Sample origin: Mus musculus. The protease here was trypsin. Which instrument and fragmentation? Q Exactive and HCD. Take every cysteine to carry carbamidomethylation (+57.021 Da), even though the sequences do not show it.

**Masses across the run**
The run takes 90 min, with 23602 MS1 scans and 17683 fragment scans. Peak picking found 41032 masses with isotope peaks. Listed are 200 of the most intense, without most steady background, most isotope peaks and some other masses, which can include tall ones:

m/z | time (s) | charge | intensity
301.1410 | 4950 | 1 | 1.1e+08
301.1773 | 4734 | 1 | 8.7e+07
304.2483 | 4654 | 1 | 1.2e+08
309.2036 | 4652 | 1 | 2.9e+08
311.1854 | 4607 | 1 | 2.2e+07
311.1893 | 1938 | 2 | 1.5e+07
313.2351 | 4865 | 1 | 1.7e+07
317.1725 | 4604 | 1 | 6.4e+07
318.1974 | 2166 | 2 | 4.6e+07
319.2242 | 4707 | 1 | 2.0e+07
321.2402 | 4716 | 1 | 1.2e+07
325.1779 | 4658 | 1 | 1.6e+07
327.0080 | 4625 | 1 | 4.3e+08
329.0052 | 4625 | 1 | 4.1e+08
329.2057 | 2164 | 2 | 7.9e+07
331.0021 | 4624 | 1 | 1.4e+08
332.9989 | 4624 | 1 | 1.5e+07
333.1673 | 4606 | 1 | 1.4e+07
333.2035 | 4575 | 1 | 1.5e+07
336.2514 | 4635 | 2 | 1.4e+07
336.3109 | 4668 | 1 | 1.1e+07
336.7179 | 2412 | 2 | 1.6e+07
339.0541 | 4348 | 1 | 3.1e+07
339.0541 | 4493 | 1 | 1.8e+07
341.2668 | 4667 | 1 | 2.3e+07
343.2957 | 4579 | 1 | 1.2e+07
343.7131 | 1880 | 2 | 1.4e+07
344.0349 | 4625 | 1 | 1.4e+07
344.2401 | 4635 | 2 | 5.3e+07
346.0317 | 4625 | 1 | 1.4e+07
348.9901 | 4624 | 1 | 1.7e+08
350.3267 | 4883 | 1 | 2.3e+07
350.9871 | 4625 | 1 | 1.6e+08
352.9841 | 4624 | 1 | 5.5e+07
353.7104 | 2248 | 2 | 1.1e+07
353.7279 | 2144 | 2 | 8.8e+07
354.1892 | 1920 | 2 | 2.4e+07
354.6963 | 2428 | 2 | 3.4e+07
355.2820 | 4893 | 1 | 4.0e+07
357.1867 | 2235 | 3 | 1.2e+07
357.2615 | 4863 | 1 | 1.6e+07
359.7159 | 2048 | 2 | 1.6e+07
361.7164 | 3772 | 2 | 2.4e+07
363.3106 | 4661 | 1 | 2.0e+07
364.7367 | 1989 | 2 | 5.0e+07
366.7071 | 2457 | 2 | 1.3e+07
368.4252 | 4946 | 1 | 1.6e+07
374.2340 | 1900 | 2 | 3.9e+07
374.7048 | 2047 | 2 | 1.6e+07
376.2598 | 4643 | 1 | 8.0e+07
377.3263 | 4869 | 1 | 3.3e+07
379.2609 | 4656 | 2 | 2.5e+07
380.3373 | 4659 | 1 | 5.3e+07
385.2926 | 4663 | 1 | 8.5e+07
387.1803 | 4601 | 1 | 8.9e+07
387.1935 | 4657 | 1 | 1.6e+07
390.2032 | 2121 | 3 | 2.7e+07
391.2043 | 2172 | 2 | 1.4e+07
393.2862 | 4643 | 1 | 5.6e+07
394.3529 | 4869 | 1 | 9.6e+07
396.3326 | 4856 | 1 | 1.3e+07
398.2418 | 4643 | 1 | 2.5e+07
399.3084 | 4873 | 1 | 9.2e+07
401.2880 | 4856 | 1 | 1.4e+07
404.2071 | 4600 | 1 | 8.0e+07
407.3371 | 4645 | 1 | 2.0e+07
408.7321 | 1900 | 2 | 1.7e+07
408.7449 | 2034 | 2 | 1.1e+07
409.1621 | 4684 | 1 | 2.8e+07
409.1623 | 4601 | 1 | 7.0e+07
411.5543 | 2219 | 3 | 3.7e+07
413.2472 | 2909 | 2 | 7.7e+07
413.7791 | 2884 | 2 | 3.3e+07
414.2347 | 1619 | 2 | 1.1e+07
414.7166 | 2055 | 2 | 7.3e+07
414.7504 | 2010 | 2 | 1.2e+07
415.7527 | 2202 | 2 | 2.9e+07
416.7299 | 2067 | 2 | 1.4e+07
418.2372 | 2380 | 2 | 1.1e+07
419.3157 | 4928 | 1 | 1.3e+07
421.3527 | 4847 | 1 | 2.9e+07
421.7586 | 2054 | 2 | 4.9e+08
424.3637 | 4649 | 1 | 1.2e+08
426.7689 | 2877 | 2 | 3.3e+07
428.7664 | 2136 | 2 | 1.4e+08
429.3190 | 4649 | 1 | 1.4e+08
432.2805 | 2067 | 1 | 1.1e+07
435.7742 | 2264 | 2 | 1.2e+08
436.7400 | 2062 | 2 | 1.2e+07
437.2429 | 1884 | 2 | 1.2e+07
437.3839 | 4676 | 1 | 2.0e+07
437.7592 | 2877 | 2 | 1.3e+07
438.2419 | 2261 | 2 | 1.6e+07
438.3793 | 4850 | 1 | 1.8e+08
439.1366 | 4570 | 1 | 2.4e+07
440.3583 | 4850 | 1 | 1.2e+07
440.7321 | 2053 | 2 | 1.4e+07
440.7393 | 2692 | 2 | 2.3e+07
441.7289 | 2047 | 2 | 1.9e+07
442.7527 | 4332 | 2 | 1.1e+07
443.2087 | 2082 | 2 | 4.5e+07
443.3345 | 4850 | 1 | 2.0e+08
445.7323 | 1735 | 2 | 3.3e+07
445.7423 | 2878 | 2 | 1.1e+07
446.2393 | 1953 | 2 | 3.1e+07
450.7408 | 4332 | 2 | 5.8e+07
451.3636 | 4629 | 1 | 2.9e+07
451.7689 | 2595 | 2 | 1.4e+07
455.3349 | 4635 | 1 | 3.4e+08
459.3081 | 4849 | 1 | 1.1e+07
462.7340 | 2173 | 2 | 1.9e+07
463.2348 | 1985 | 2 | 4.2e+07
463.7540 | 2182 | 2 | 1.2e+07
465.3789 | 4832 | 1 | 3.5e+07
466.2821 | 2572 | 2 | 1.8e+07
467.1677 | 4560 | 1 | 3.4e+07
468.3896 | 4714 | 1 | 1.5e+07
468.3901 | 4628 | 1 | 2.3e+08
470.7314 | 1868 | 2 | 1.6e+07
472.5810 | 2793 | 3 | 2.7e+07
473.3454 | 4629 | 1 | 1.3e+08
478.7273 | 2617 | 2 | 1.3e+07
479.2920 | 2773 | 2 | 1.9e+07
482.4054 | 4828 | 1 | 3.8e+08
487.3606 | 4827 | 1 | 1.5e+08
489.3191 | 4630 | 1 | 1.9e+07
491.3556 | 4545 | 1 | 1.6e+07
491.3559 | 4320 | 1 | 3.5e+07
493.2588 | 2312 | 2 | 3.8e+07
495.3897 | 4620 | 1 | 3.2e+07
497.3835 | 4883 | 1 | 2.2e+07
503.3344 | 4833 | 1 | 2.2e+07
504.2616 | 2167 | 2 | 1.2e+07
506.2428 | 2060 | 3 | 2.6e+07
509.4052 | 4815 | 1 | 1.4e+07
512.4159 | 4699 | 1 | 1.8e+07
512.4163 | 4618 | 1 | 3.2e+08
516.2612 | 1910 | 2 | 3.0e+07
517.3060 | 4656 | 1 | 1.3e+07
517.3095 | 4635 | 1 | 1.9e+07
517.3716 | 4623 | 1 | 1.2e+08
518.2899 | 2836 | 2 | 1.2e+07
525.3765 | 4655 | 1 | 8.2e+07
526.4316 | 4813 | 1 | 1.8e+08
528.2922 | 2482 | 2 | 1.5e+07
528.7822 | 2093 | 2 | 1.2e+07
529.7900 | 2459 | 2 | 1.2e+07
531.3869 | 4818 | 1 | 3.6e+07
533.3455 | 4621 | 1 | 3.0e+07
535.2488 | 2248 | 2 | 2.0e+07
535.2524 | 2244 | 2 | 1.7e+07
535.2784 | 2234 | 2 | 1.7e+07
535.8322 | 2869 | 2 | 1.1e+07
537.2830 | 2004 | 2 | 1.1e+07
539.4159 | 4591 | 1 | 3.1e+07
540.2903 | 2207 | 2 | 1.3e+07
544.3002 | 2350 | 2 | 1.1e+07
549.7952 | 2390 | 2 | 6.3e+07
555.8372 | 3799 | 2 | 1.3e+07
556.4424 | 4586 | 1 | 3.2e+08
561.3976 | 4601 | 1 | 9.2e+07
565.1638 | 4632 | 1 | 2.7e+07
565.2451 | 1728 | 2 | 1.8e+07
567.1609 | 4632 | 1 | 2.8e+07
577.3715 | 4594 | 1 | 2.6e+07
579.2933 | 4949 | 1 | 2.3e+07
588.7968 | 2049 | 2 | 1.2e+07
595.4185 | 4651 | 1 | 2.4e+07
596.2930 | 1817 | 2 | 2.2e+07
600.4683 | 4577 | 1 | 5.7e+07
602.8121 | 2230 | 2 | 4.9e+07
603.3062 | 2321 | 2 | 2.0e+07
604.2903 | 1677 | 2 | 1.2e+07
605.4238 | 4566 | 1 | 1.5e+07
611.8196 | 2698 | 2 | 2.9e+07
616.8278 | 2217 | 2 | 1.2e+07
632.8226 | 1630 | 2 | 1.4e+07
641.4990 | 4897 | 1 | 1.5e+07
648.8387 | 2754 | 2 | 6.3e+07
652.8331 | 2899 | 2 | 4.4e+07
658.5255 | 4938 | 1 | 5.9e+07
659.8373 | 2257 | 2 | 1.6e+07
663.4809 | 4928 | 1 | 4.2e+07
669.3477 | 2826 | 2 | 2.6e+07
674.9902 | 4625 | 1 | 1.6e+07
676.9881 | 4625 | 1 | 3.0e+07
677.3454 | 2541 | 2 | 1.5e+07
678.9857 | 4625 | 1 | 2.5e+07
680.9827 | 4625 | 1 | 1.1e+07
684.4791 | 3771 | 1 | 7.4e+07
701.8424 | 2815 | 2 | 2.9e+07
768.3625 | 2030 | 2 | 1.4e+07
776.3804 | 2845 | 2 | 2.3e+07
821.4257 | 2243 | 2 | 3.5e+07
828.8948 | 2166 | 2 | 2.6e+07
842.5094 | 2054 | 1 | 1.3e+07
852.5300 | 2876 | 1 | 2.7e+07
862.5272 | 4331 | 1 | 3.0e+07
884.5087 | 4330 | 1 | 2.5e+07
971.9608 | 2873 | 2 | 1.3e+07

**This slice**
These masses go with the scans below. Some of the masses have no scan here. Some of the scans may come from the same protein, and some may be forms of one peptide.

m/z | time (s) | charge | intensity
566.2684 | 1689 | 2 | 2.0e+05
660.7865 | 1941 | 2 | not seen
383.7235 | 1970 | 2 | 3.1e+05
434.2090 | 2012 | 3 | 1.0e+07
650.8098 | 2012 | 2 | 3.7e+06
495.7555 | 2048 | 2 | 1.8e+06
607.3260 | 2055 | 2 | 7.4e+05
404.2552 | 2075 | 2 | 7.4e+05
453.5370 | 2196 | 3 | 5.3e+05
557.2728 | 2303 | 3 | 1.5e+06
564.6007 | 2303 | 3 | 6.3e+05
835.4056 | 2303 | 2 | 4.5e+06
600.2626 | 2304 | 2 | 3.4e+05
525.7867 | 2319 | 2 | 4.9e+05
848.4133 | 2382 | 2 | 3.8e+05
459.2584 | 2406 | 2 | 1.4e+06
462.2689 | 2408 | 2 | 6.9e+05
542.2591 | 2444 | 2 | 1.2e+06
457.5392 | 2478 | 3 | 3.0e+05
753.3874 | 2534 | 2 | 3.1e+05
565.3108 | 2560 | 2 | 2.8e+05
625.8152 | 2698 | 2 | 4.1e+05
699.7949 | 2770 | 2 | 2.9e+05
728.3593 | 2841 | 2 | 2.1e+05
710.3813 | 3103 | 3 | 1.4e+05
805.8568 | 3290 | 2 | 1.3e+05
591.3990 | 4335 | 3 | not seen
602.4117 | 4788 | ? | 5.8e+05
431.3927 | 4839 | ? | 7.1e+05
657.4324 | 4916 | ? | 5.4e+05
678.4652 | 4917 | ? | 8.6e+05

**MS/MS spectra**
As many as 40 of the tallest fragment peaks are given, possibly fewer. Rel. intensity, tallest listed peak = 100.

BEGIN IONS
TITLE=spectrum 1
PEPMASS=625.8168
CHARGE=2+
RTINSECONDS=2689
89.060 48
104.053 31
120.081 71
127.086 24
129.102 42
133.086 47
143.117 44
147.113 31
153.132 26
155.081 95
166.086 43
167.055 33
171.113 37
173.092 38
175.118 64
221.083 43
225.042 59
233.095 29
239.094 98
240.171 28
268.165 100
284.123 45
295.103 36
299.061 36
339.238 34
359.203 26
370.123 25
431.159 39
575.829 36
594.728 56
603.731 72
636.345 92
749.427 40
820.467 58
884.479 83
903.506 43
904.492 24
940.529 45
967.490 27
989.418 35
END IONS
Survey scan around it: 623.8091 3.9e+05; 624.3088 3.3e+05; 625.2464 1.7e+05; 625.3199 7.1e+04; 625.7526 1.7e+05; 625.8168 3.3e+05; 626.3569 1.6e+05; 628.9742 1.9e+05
Best match: (+26)-EQM(ox)AISGGFIR
Estimated confidence: 90%
Close rivals: n/a
From: Synaptosomal-associated protein 25 (Snap25, P60879)
Annotated peaks: 636.345: y6 | 120.081: immonium F | 175.118: y1 | 820.467: y8 | 284.123: b2 | 903.506: y9-CH4SO | 749.427: y7 | 431.159: b3 | 104.053: immonium M

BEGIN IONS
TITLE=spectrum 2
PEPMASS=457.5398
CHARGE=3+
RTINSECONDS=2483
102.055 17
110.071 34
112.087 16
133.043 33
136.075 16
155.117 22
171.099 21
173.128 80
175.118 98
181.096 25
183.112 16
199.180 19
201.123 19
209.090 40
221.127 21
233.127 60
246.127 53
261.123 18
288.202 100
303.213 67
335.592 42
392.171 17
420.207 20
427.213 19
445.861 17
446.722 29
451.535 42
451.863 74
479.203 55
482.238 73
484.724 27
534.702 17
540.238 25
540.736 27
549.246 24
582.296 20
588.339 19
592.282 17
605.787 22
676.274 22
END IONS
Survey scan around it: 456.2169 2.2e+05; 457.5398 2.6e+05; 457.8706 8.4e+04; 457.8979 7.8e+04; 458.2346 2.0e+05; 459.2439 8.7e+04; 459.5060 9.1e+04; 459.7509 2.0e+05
Best match: CLEDNLGIDKR + a calcium ion in place of two protons (+37.947 Da) (site open)
Estimated confidence: 90%
Close rivals: n/a
From: Excitatory amino acid transporter 2 (Slc1a2, P43006)
Annotated peaks: 175.118: y1 | 451.863: precursor-NH3+++ | 303.213: y2 | 246.127: a2 | 451.535: precursor-H2O+++ | 133.043: a1 | 540.736: y9-NH3++ | 484.724: y8++ | 540.238: y9-H2O++ | 549.246: y9++ | 605.787: y10++ | 588.339: y5 | 102.055: immonium E | 112.087: immonium R-NH3

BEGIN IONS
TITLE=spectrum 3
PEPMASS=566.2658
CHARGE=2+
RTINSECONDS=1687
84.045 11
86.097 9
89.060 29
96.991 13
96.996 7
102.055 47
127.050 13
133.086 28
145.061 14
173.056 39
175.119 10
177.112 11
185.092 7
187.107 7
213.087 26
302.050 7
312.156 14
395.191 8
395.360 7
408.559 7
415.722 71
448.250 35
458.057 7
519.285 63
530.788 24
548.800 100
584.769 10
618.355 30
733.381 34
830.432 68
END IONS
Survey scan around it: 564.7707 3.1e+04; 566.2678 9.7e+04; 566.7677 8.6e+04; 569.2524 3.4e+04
Best match: GDEPDVASVSR
Estimated confidence: 99%
Close rivals: n/a
From: Elongation factor-like GTPase 1 (Efl1, Q8C0D5)
Annotated peaks: 415.722: y8++ | 830.432: y8 | 519.285: y5 | 102.055: immonium E | 173.056: b2 | 448.250: y4 | 733.381: y7 | 618.355: y6 | 213.087: internal PD | 312.156: internal PDV | 145.061: a2 | 84.045: immonium E-H2O | 175.119: y1 | 185.092: internal PD-CO | 187.107: internal SV

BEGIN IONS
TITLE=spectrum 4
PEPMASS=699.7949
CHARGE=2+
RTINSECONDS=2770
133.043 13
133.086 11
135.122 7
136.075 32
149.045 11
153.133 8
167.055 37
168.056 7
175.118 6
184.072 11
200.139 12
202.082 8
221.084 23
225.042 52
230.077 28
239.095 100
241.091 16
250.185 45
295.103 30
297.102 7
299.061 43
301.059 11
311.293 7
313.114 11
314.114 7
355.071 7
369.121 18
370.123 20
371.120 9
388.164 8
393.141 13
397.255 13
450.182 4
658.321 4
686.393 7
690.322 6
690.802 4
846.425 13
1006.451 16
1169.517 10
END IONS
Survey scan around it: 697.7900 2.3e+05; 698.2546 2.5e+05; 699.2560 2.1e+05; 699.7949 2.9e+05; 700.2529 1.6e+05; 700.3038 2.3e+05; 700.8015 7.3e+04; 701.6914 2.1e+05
Best match: NDYCCFAAFPK(+6)
Estimated confidence: 99%
Close rivals: n/a
From: Neural cell adhesion molecule L1-like protein (Chl1, P70232)
Annotated peaks: 250.185: y2 | 136.075: immonium Y | 230.077: b2 | 1006.451: y8 | 846.425: y7 | 397.255: y3 | 393.141: b3 | 133.043: immonium C(cam) | 1169.517: y9 | 202.082: a2 | 153.133: y1 | 686.393: y6 | 135.122: y1-H2O | 690.802: precursor-H2O++ | 450.182: internal CFAA

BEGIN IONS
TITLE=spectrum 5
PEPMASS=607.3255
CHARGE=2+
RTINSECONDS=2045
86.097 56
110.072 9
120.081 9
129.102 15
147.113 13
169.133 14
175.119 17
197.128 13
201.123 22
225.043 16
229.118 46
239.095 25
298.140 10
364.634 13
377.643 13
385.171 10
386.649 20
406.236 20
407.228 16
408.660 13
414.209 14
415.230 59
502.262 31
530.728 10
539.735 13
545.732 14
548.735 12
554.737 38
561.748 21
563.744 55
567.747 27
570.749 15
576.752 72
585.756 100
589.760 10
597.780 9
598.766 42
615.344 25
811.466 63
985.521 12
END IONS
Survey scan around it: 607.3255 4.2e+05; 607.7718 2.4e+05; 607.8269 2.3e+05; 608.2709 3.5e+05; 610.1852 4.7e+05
Best match: LDSSPVLSPGNK
Estimated confidence: 99%
Close rivals: n/a
From: Misshapen-like kinase 1 (Mink1, Q9JM52)
Annotated peaks: 811.466: y8 | 415.230: y4 | 86.097: immonium L/I | 229.118: b2 | 502.262: y5 | 615.344: y6 | 201.123: a2 | 406.236: y8++ | 129.102: y1-H2O | 147.113: y1 | 985.521: y10 | 385.171: b4-H2O | 298.140: b3-H2O

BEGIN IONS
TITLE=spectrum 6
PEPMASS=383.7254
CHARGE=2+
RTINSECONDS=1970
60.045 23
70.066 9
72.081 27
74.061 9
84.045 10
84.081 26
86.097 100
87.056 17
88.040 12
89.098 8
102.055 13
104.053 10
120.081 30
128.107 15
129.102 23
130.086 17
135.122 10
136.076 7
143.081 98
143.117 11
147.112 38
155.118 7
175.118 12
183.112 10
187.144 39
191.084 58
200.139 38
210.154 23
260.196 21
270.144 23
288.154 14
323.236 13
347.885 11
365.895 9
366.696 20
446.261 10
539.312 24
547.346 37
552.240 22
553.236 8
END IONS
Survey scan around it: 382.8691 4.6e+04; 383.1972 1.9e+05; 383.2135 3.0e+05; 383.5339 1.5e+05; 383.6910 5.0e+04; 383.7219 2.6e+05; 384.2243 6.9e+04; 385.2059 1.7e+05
Best match: NLTDLGK(+6)
Estimated confidence: 40%
Close rivals: n/a
From: Synaptosomal-associated protein 25 (Snap25, P60879), if the peptide is right
Annotated peaks: 86.097: immonium L/I | 200.139: a2 | 539.312: y5 | 210.154: y2 | 87.056: a1 | 323.236: y3 | 88.040: immonium D | 135.122: y1-H2O | 74.061: immonium T

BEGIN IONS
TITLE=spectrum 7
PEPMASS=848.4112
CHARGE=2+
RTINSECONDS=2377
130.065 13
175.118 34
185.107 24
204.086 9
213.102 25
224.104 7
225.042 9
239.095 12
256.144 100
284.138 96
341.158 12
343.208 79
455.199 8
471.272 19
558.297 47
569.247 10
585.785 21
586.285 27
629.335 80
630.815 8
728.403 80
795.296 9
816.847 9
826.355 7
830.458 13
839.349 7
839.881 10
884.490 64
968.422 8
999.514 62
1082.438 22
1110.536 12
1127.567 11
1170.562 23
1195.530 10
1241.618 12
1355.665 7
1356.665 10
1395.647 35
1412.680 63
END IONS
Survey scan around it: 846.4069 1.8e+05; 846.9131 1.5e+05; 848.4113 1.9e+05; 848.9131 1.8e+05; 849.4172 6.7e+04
Best match: (+26)-AWGNNQDGVVASQPAR
Estimated confidence: 65%
Close rivals: n/a
From: Synaptosomal-associated protein 25 (Snap25, P60879), if the peptide is right
Annotated peaks: 256.144: a2 | 284.138: b2 | 728.403: y7 | 629.335: y6 | 343.208: y3 | 884.490: y9 | 1412.680: y14 | 999.514: y10 | 558.297: y5 | 1395.647: y14-NH3 | 175.118: y1 | 1241.618: y12 | 341.158: b3 | 1127.567: y11 | 1356.665: y13 13C | 569.247: b5 | 795.296: b7-NH3 | 455.199: b4 | 968.422: b9 | 1355.665: y13

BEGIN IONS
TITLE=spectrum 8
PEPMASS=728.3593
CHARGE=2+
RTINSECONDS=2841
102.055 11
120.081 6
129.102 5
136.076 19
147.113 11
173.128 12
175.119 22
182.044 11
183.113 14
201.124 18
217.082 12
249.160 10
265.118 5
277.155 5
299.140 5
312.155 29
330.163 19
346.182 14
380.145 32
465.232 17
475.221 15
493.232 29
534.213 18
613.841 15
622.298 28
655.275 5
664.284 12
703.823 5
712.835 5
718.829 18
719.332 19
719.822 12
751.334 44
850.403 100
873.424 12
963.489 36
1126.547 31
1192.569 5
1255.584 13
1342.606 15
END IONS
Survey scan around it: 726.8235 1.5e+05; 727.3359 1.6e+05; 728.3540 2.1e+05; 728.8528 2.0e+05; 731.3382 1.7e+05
Best match: ISEYIVEFEGNR
Estimated confidence: 99%
Close rivals: n/a
From: Neural cell adhesion molecule L1-like protein (Chl1, P70232)
Annotated peaks: 850.403: y7 | 751.334: y6 | 963.489: y8 | 380.145: internal SEY | 1126.547: y9 | 493.232: b4 | 312.155: b3-H2O | 622.298: y5 | 175.119: y1 | 330.163: b3 | 136.076: immonium Y | 201.124: b2 | 465.232: a4 | 1342.606: y11 | 475.221: y4 | 346.182: y3 | 183.113: b2-H2O | 1255.584: y10 | 173.128: a2 | 217.082: internal SE | 102.055: immonium E | 249.160: internal YI-CO | 120.081: immonium F | 277.155: internal YI

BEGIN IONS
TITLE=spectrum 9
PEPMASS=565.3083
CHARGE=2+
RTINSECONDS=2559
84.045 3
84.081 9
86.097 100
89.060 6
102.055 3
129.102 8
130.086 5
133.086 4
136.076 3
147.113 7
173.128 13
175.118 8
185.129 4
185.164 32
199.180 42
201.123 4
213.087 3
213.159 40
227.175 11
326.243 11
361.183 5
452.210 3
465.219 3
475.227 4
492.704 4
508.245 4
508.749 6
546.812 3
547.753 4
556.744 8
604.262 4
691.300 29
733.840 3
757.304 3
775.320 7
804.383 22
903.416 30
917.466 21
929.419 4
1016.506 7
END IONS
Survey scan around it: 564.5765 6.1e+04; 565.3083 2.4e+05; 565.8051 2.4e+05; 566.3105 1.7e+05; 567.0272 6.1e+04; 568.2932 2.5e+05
Best match: VLLLSENGER
Estimated confidence: 90%
Close rivals: n/a
From: Calmin (Clmn, Q8C5W0)
Annotated peaks: 86.097: immonium L/I | 199.180: internal LL-CO | 213.159: b2 | 185.164: a2 | 691.300: y6 | 804.383: y7 | 917.466: y8 | 173.128: internal LS-CO | 227.175: internal LL | 326.243: b3 | 175.118: y1 | 361.183: y3 | 604.262: y5 | 201.123: internal LS | 475.227: y4 | 102.055: immonium E | 84.045: immonium E-H2O

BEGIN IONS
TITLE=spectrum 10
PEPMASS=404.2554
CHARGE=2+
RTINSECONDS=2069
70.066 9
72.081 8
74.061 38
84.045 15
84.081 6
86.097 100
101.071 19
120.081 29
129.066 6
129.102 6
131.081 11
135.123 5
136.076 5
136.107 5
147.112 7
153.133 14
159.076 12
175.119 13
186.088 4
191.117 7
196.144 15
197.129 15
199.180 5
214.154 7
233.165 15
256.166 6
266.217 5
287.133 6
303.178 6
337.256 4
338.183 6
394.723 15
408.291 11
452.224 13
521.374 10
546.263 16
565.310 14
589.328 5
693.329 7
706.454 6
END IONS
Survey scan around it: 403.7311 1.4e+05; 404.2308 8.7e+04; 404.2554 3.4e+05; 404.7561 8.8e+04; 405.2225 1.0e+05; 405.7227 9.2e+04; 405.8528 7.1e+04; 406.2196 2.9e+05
Best match: TGQLAAIK(+6)
Estimated confidence: 99%
Close rivals: n/a
From: Misshapen-like kinase 1 (Mink1, Q9JM52) (or a close relative)
Annotated peaks: 86.097: immonium L/I | 74.061: a1 | 101.071: immonium Q | 84.045: immonium Q-NH3 | 153.133: y1 | 159.076: b2 | 131.081: a2 | 408.291: y4 | 521.374: y5 | 706.454: y7 | 256.166: internal LAA | 287.133: b3 | 135.123: y1-H2O | 266.217: y2 | 136.107: y1-NH3 | 337.256: y3 | 186.088: internal GQ

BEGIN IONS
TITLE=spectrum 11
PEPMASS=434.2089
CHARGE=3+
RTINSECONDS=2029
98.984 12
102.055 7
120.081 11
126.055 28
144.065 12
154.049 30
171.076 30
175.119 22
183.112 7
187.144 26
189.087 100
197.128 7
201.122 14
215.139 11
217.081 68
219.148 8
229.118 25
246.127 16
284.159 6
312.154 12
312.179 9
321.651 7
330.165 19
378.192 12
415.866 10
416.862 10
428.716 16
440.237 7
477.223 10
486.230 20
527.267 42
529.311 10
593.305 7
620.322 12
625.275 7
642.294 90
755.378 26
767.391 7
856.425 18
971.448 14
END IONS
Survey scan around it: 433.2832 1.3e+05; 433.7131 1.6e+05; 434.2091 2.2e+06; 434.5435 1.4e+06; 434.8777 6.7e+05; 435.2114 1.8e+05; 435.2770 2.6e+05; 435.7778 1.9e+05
Best match: SELDTIDSQHR
Estimated confidence: 99%
Close rivals: n/a
From: Excitatory amino acid transporter 2 (Slc1a2, P43006)
Annotated peaks: 189.087: a2 | 642.294: y5 | 217.081: b2 | 527.267: y4 | 187.144: internal TI-CO | 755.378: y6 | 229.118: internal LD | 175.119: y1 | 486.230: y8++ | 330.165: b3 | 856.425: y7 | 428.716: y7++ | 201.122: internal LD-CO | 971.448: y8 | 312.154: b3-H2O | 378.192: y6++ | 215.139: internal TI | 477.223: y8-H2O++ | 312.179: y2 | 440.237: y3 | 321.651: y5++ | 197.128: internal TI-H2O | 102.055: immonium E

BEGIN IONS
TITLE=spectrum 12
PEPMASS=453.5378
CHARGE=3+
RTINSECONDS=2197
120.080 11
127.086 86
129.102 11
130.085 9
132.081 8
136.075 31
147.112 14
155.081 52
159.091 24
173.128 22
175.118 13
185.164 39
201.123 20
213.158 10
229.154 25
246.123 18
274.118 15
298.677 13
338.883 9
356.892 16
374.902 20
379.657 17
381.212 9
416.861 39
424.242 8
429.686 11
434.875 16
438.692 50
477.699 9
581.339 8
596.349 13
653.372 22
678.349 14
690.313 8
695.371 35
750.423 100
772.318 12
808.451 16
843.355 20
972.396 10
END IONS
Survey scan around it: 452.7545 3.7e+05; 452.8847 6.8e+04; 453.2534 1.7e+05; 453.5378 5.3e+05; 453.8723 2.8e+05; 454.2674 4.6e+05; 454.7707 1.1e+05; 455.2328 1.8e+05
Best match: LSWEAGDDHNSK
Estimated confidence: 90%
Close rivals: n/a
From: Neural cell adhesion molecule L1-like protein (Chl1, P70232)
Annotated peaks: 159.091: immonium W | 173.128: a2 | 843.355: y8 | 201.123: b2 | 147.112: y1 | 772.318: y7 | 129.102: y1-H2O | 972.396: y9 | 130.085: y1-NH3 | 477.699: y9-H2O++

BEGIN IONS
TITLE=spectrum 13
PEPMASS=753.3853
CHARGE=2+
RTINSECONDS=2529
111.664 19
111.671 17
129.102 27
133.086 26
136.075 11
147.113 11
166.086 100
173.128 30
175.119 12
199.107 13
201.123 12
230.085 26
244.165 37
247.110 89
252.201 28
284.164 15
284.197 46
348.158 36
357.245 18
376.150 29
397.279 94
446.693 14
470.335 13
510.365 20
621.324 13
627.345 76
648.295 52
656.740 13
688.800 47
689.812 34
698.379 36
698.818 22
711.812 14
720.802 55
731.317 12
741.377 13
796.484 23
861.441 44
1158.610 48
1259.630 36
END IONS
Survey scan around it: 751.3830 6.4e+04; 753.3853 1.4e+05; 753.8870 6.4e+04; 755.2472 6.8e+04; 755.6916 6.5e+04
Best match: VM(ox)TPTVYAPYDVK(+6)
Estimated confidence: 99%
Close rivals: n/a
From: Neural cell adhesion molecule L1-like protein (Chl1, P70232)
Annotated peaks: 247.110: b2 | 627.345: y5 | 1158.610: y10 | 861.441: y7 | 698.379: y6 | 348.158: b3 | 376.150: internal PYD | 252.201: y2 | 621.324: y11-H2O++ | 136.075: immonium Y

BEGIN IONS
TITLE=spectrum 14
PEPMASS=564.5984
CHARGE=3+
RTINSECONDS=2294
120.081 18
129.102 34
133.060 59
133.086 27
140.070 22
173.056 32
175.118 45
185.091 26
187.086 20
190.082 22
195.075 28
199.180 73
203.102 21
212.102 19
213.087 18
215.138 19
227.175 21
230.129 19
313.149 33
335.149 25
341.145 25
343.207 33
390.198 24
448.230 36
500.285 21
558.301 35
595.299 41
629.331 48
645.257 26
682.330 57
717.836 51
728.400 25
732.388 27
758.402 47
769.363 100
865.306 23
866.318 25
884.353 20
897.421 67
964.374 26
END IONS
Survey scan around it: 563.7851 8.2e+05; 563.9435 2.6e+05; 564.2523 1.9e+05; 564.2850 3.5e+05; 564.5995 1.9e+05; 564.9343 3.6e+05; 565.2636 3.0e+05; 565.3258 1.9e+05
Best match: AWGNNQDGVVASQPAR plus a sodium ion in place of a proton (+21.982 Da), site not determined
Estimated confidence: 40%
Close rivals: n/a
From: Synaptosomal-associated protein 25 (Snap25, P60879), if the peptide is right
Annotated peaks: 717.836: y14++ | 629.331: y6 | 175.118: y1 | 558.301: y5 | 313.149: internal SQP | 343.207: y3 | 964.374: b9 | 728.400: y7 | 865.306: b8 | 230.129: a2

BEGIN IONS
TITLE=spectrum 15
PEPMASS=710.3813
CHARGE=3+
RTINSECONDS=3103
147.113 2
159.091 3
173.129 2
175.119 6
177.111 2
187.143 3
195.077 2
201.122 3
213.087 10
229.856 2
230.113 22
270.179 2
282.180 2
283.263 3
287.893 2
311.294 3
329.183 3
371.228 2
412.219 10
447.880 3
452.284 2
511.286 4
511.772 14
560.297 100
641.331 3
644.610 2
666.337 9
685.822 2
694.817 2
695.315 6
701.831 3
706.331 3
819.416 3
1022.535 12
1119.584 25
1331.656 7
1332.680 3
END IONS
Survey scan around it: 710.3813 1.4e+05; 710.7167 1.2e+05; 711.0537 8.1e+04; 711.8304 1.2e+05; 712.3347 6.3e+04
Best match: TQVTVLGVPDPPGNLHLSER
Estimated confidence: 90%
Close rivals: n/a
From: Neural cell adhesion molecule L1-like protein (Chl1, P70232)
Annotated peaks: 560.297: y10++ | 1119.584: y10 | 230.113: b2 | 511.772: y9++ | 1022.535: y9 | 213.087: b2-NH3 | 412.219: b4-H2O | 666.337: y12++ | 1331.656: y12 | 175.119: y1 | 511.286: b5-H2O | 329.183: b3 | 201.122: internal VT | 641.331: y5 | 270.179: internal VLG | 173.129: internal VT-CO | 371.228: internal TVLG

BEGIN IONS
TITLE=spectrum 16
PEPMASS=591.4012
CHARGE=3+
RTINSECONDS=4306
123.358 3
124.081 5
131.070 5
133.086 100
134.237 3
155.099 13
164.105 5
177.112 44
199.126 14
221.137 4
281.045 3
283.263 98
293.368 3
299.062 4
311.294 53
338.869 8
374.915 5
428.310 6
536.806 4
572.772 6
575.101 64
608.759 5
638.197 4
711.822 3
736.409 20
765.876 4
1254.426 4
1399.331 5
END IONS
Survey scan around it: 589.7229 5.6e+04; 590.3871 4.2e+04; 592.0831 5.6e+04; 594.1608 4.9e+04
Best match: no peptide assigned

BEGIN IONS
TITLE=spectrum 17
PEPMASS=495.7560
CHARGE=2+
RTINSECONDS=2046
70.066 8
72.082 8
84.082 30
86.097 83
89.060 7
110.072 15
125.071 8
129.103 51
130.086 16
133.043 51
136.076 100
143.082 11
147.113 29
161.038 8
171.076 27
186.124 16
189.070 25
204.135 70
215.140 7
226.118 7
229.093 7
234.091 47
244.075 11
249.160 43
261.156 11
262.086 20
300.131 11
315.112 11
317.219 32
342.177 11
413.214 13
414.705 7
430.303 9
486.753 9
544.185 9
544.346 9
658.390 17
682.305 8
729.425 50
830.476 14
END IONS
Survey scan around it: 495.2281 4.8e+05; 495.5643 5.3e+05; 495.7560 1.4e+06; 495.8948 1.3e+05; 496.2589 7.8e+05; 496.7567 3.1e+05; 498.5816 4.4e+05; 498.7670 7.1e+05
Best match: CTANNLLGK
Estimated confidence: 99%
Close rivals: n/a
From: Neural cell adhesion molecule L1-like protein (Chl1, P70232)
Annotated peaks: 86.097: immonium L/I | 204.135: y2 | 129.103: y1-H2O | 133.043: a1 | 729.425: y7 | 234.091: a2 | 317.219: y3 | 84.082: immonium K-NH3 | 147.113: y1 | 262.086: b2 | 658.390: y6 | 130.086: y1-NH3 | 186.124: y2-H2O | 830.476: y8 | 413.214: internal ANNL | 315.112: b3-H2O | 244.075: b2-H2O | 342.177: internal NNL | 300.131: internal ANN | 430.303: y4 | 544.185: b5-NH3 | 544.346: y5 | 486.753: precursor-H2O++ | 229.093: internal NN

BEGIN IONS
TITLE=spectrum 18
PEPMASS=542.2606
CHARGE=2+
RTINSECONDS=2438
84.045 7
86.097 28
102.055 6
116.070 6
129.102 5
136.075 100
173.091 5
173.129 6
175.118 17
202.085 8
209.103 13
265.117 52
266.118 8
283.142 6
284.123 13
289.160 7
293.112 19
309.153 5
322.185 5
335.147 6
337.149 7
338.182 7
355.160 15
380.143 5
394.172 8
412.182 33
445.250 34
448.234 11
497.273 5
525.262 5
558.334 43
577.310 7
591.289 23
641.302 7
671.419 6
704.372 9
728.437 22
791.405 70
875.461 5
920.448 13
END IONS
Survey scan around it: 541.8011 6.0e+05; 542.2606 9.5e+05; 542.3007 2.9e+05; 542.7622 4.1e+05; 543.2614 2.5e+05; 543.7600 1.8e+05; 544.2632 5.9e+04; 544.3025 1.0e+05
Best match: EEALTM(ox)AFR
Estimated confidence: 90%
Close rivals: n/a
From: Arf-GAP with SH3 domain, ANK repeat and PH domain-containing protein 1 (Asap1, Q9QWY8)
Annotated peaks: 86.097: immonium L/I | 175.118: y1 | 641.302: y5 | 577.310: y5-CH4SO | 84.045: immonium E-H2O | 102.055: a1 | 322.185: y2

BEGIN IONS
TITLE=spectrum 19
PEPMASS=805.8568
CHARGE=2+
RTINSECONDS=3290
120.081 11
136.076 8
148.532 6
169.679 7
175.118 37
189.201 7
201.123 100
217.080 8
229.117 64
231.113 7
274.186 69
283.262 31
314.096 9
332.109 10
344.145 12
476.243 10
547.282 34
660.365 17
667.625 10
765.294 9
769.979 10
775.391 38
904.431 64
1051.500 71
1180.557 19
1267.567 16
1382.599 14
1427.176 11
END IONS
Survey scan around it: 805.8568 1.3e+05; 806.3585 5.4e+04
Best match: DLDSEFEDLASDVR
Estimated confidence: 99%
Close rivals: n/a
From: PDZ domain-containing protein 8 (Pdzd8, B9EJ80)
Annotated peaks: 201.123: a2 | 1051.500: y9 | 274.186: y2 | 229.117: b2 | 904.431: y8 | 775.391: y7 | 175.118: y1 | 547.282: y5 | 660.365: y6 | 1267.567: y11 | 1382.599: y12 | 344.145: b3 | 120.081: immonium F | 332.109: internal DSE | 476.243: y4 | 314.096: internal DSE-H2O | 217.080: internal SE

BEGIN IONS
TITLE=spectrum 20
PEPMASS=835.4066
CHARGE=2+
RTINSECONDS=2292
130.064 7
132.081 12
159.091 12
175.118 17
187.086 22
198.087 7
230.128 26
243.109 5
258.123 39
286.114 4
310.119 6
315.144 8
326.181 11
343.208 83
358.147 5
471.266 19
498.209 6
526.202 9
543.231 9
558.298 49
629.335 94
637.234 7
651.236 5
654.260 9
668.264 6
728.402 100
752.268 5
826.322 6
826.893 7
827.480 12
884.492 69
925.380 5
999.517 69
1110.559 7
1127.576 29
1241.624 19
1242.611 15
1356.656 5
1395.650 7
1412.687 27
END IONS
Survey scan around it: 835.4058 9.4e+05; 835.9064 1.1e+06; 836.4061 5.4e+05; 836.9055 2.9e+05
Best match: AWGNNQDGVVASQPAR
Estimated confidence: 99%
Close rivals: n/a
From: Synaptosomal-associated protein 25 (Snap25, P60879)
Annotated peaks: 728.402: y7 | 629.335: y6 | 343.208: y3 | 884.492: y9 | 999.517: y10 | 558.298: y5 | 258.123: b2 | 1127.576: y11 | 1412.687: y14 | 230.128: a2 | 1241.624: y12 | 471.266: y4 | 175.118: y1 | 159.091: immonium W | 326.181: y3-NH3 | 654.260: b6-NH3 | 526.202: b5-NH3 | 543.231: b5 | 315.144: b3 | 1110.559: y11-NH3 | 1395.650: y14-NH3 | 826.893: precursor-NH3++ | 358.147: internal WGN | 925.380: b9-NH3 | 243.109: internal NQ | 286.114: internal GNN

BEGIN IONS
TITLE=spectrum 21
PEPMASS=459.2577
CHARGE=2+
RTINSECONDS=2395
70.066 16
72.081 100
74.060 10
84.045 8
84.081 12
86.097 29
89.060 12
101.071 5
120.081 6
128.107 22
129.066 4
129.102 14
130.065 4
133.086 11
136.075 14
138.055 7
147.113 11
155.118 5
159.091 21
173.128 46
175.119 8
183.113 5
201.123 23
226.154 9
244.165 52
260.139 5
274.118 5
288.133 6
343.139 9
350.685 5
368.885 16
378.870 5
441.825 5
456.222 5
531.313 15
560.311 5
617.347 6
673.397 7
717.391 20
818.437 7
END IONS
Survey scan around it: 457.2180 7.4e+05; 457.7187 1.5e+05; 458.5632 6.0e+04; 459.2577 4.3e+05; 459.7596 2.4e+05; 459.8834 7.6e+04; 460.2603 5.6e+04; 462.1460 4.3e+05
Best match: VTWSSIPK
Estimated confidence: 99%
Close rivals: n/a
From: Neural cell adhesion molecule L1-like protein (Chl1, P70232)
Annotated peaks: 72.081: immonium V | 244.165: y2 | 173.128: a2 | 86.097: immonium L/I | 201.123: b2 | 159.091: immonium W | 717.391: y6 | 70.066: immonium P | 531.313: y5 | 129.102: y1-H2O | 84.081: immonium K-NH3 | 147.113: y1 | 74.060: immonium T | 226.154: y2-H2O | 818.437: y7 | 288.133: internal TW | 260.139: internal TW-CO | 350.685: y6-NH3++ | 274.118: internal WS | 183.113: b2-H2O | 456.222: b4-H2O

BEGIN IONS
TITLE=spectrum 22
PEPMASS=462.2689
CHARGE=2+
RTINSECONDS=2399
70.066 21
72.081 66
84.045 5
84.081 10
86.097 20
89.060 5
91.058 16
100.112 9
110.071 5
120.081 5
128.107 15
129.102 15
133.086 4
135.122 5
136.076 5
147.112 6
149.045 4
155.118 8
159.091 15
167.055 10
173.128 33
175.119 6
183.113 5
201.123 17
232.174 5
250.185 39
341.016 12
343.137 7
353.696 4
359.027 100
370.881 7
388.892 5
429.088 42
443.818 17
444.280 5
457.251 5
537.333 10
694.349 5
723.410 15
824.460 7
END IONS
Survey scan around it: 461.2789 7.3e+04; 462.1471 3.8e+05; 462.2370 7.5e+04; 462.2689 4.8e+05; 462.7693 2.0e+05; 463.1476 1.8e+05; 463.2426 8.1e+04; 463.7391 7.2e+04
Relative to scan 21, the neutral mass is about 6.02 Da heavier. Recurring here: that scan's b2. Shifted by that mass: scan 21's y2 to 250.185, y5 to 537.333, y6 to 723.410, y7 to 824.460.
Best match: VTWSSIPK(+6)
Estimated confidence: 99%
Close rivals: n/a
From: Neural cell adhesion molecule L1-like protein (Chl1, P70232)
Annotated peaks: 72.081: immonium V | 250.185: y2 | 173.128: a2 | 70.066: immonium P | 86.097: immonium L/I | 201.123: b2 | 159.091: immonium W | 723.410: y6 | 537.333: y5 | 824.460: y7 | 135.122: y1-H2O | 232.174: y2-H2O | 183.113: b2-H2O | 353.696: y6-NH3++

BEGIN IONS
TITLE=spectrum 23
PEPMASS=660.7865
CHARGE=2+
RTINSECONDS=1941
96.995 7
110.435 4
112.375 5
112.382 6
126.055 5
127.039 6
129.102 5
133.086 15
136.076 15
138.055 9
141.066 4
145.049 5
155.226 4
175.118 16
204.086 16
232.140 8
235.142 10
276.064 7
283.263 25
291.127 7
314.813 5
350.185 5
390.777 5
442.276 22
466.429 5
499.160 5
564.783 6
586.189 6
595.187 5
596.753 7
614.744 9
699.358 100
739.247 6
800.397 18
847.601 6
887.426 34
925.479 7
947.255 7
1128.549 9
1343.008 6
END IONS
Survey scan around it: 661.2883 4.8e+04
Best match: GTDCSTPCPLGR
Estimated confidence: 99%
Close rivals: n/a
From: Multiple epidermal growth factor-like domains protein 10 (Megf10, Q6DIB5)
Annotated peaks: 699.358: y6 | 442.276: y4 | 800.397: y7 | 175.118: y1 | 232.140: y2 | 276.064: internal DC | 350.185: y6++ | 141.066: b2-H2O

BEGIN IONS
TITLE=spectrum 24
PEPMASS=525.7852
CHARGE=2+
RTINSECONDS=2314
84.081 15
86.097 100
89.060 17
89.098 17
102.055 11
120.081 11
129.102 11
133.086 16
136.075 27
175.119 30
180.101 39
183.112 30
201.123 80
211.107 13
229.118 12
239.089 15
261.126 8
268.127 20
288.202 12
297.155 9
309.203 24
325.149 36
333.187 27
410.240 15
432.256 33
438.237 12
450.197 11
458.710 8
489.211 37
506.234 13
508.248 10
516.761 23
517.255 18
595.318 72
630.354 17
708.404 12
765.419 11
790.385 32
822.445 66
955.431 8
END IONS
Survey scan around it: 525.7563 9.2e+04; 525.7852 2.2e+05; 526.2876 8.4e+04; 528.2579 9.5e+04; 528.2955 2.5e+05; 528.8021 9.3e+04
Best match: EVGGLYVASR
Estimated confidence: 99%
Close rivals: n/a
From: Arf-GAP with SH3 domain, ANK repeat and PH domain-containing protein 1 (Asap1, Q9QWY8)
Annotated peaks: 86.097: immonium L/I | 201.123: a2 | 595.318: y5 | 822.445: y8 | 325.149: b4-H2O | 432.256: y4 | 175.119: y1 | 136.075: immonium Y | 333.187: y3 | 268.127: b3-H2O | 211.107: b2-H2O | 438.237: b5-H2O | 708.404: y6 | 229.118: b2 | 102.055: a1 | 765.419: y7

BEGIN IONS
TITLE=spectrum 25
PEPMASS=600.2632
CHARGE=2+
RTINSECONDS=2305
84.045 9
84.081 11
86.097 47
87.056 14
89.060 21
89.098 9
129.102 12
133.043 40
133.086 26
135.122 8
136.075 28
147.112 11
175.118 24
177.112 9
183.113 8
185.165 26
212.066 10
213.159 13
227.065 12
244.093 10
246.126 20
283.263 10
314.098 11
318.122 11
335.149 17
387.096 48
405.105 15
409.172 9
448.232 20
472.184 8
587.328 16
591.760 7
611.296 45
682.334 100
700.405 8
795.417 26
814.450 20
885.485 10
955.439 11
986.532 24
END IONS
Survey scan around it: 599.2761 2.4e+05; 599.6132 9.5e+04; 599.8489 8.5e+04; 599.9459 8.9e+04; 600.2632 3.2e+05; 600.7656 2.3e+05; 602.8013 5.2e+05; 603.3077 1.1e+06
Best match: EDCIAYICR
Estimated confidence: 99%
Close rivals: n/a
From: Misshapen-like kinase 1 (Mink1, Q9JM52)
Annotated peaks: 682.334: y5 | 387.096: b3-H2O | 86.097: immonium L/I | 611.296: y4 | 133.043: immonium C(cam) | 136.075: immonium Y | 795.417: y6 | 175.118: y1 | 448.232: y3 | 335.149: y2 | 405.105: b3 | 227.065: b2-H2O | 318.122: y2-NH3 | 955.439: y7 | 84.045: immonium E-H2O

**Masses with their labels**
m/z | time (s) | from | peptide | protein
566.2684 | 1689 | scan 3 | GDEPDVASVSR | Efl1
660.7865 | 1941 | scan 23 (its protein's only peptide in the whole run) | GTDCSTPCPLGR | Megf10 (rests on one peptide)
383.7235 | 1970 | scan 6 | NLTDLGK(+6) (only a guess) | Snap25, if the peptide is right
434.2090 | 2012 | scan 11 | SELDTIDSQHR | Slc1a2
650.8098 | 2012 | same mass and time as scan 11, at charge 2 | SELDTIDSQHR | Slc1a2
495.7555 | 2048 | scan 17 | CTANNLLGK | Chl1
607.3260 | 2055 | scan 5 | LDSSPVLSPGNK | Mink1
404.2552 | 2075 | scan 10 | TGQLAAIK(+6) | Mink1 (or a close relative)
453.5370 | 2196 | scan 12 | LSWEAGDDHNSK | Chl1
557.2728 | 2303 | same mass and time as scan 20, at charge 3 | AWGNNQDGVVASQPAR | Snap25
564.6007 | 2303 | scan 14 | AWGNNQDGVVASQPAR with a sodium ion in place of a proton (+21.982 Da); the site is not settled (only a guess) | Snap25, if the peptide is right
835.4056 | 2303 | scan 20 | AWGNNQDGVVASQPAR | Snap25
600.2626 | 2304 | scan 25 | EDCIAYICR | Mink1
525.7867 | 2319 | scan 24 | EVGGLYVASR | Asap1
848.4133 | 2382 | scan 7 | (+26)-AWGNNQDGVVASQPAR (uncertain) | Snap25, if the peptide is right
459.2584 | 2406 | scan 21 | VTWSSIPK | Chl1
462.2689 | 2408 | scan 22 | VTWSSIPK(+6) | Chl1
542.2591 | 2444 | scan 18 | EEALTM(ox)AFR | Asap1
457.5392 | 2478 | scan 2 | CLEDNLGIDKR, carrying a calcium ion in place of two protons (+37.947 Da) at an undetermined site | Slc1a2
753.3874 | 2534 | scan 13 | VM(ox)TPTVYAPYDVK(+6) | Chl1
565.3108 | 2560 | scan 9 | VLLLSENGER | Clmn
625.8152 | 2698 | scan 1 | (+26)-EQM(ox)AISGGFIR | Snap25
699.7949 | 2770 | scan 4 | NDYCCFAAFPK(+6) | Chl1
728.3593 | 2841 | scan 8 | ISEYIVEFEGNR | Chl1
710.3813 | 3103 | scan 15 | TQVTVLGVPDPPGNLHLSER | Chl1
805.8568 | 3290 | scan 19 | DLDSEFEDLASDVR | Pdzd8
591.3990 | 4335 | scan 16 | unknown | -
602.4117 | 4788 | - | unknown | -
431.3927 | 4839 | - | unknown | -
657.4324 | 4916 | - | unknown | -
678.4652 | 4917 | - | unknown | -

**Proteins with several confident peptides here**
- Scans 1 and 20: 2 peptides of Synaptosomal-associated protein 25 (Snap25, P60879). These scans cover residues 104-119 and 125-135 of its 206 residues. Scans 6, 7 and 14 may belong here too.
- Scans 2 and 11: 2 peptides of Excitatory amino acid transporter 2 (Slc1a2, P43006). These scans cover residues 373-383 and 498-508 of its 572 residues.
- Scans 4, 8, 12, 13, 15, 17, 21 and 22: 7 peptides of Neural cell adhesion molecule L1-like protein (Chl1, P70232). These scans cover residues 200-210, 310-318, 604-623, 630-653, 772-784 and 828-835 of its 1209 residues.
- Scans 5, 10 and 25: 3 peptides of Misshapen-like kinase 1 (Mink1, Q9JM52). These scans cover residues 47-54, 127-135 and 743-754 of its 1308 residues. 1 of the peptides could also come from a close relative.
- Scans 18 and 24: 2 peptides of Arf-GAP with SH3 domain, ANK repeat and PH domain-containing protein 1 (Asap1, Q9QWY8). These scans cover residues 303-312 and 431-439 of its 1147 residues.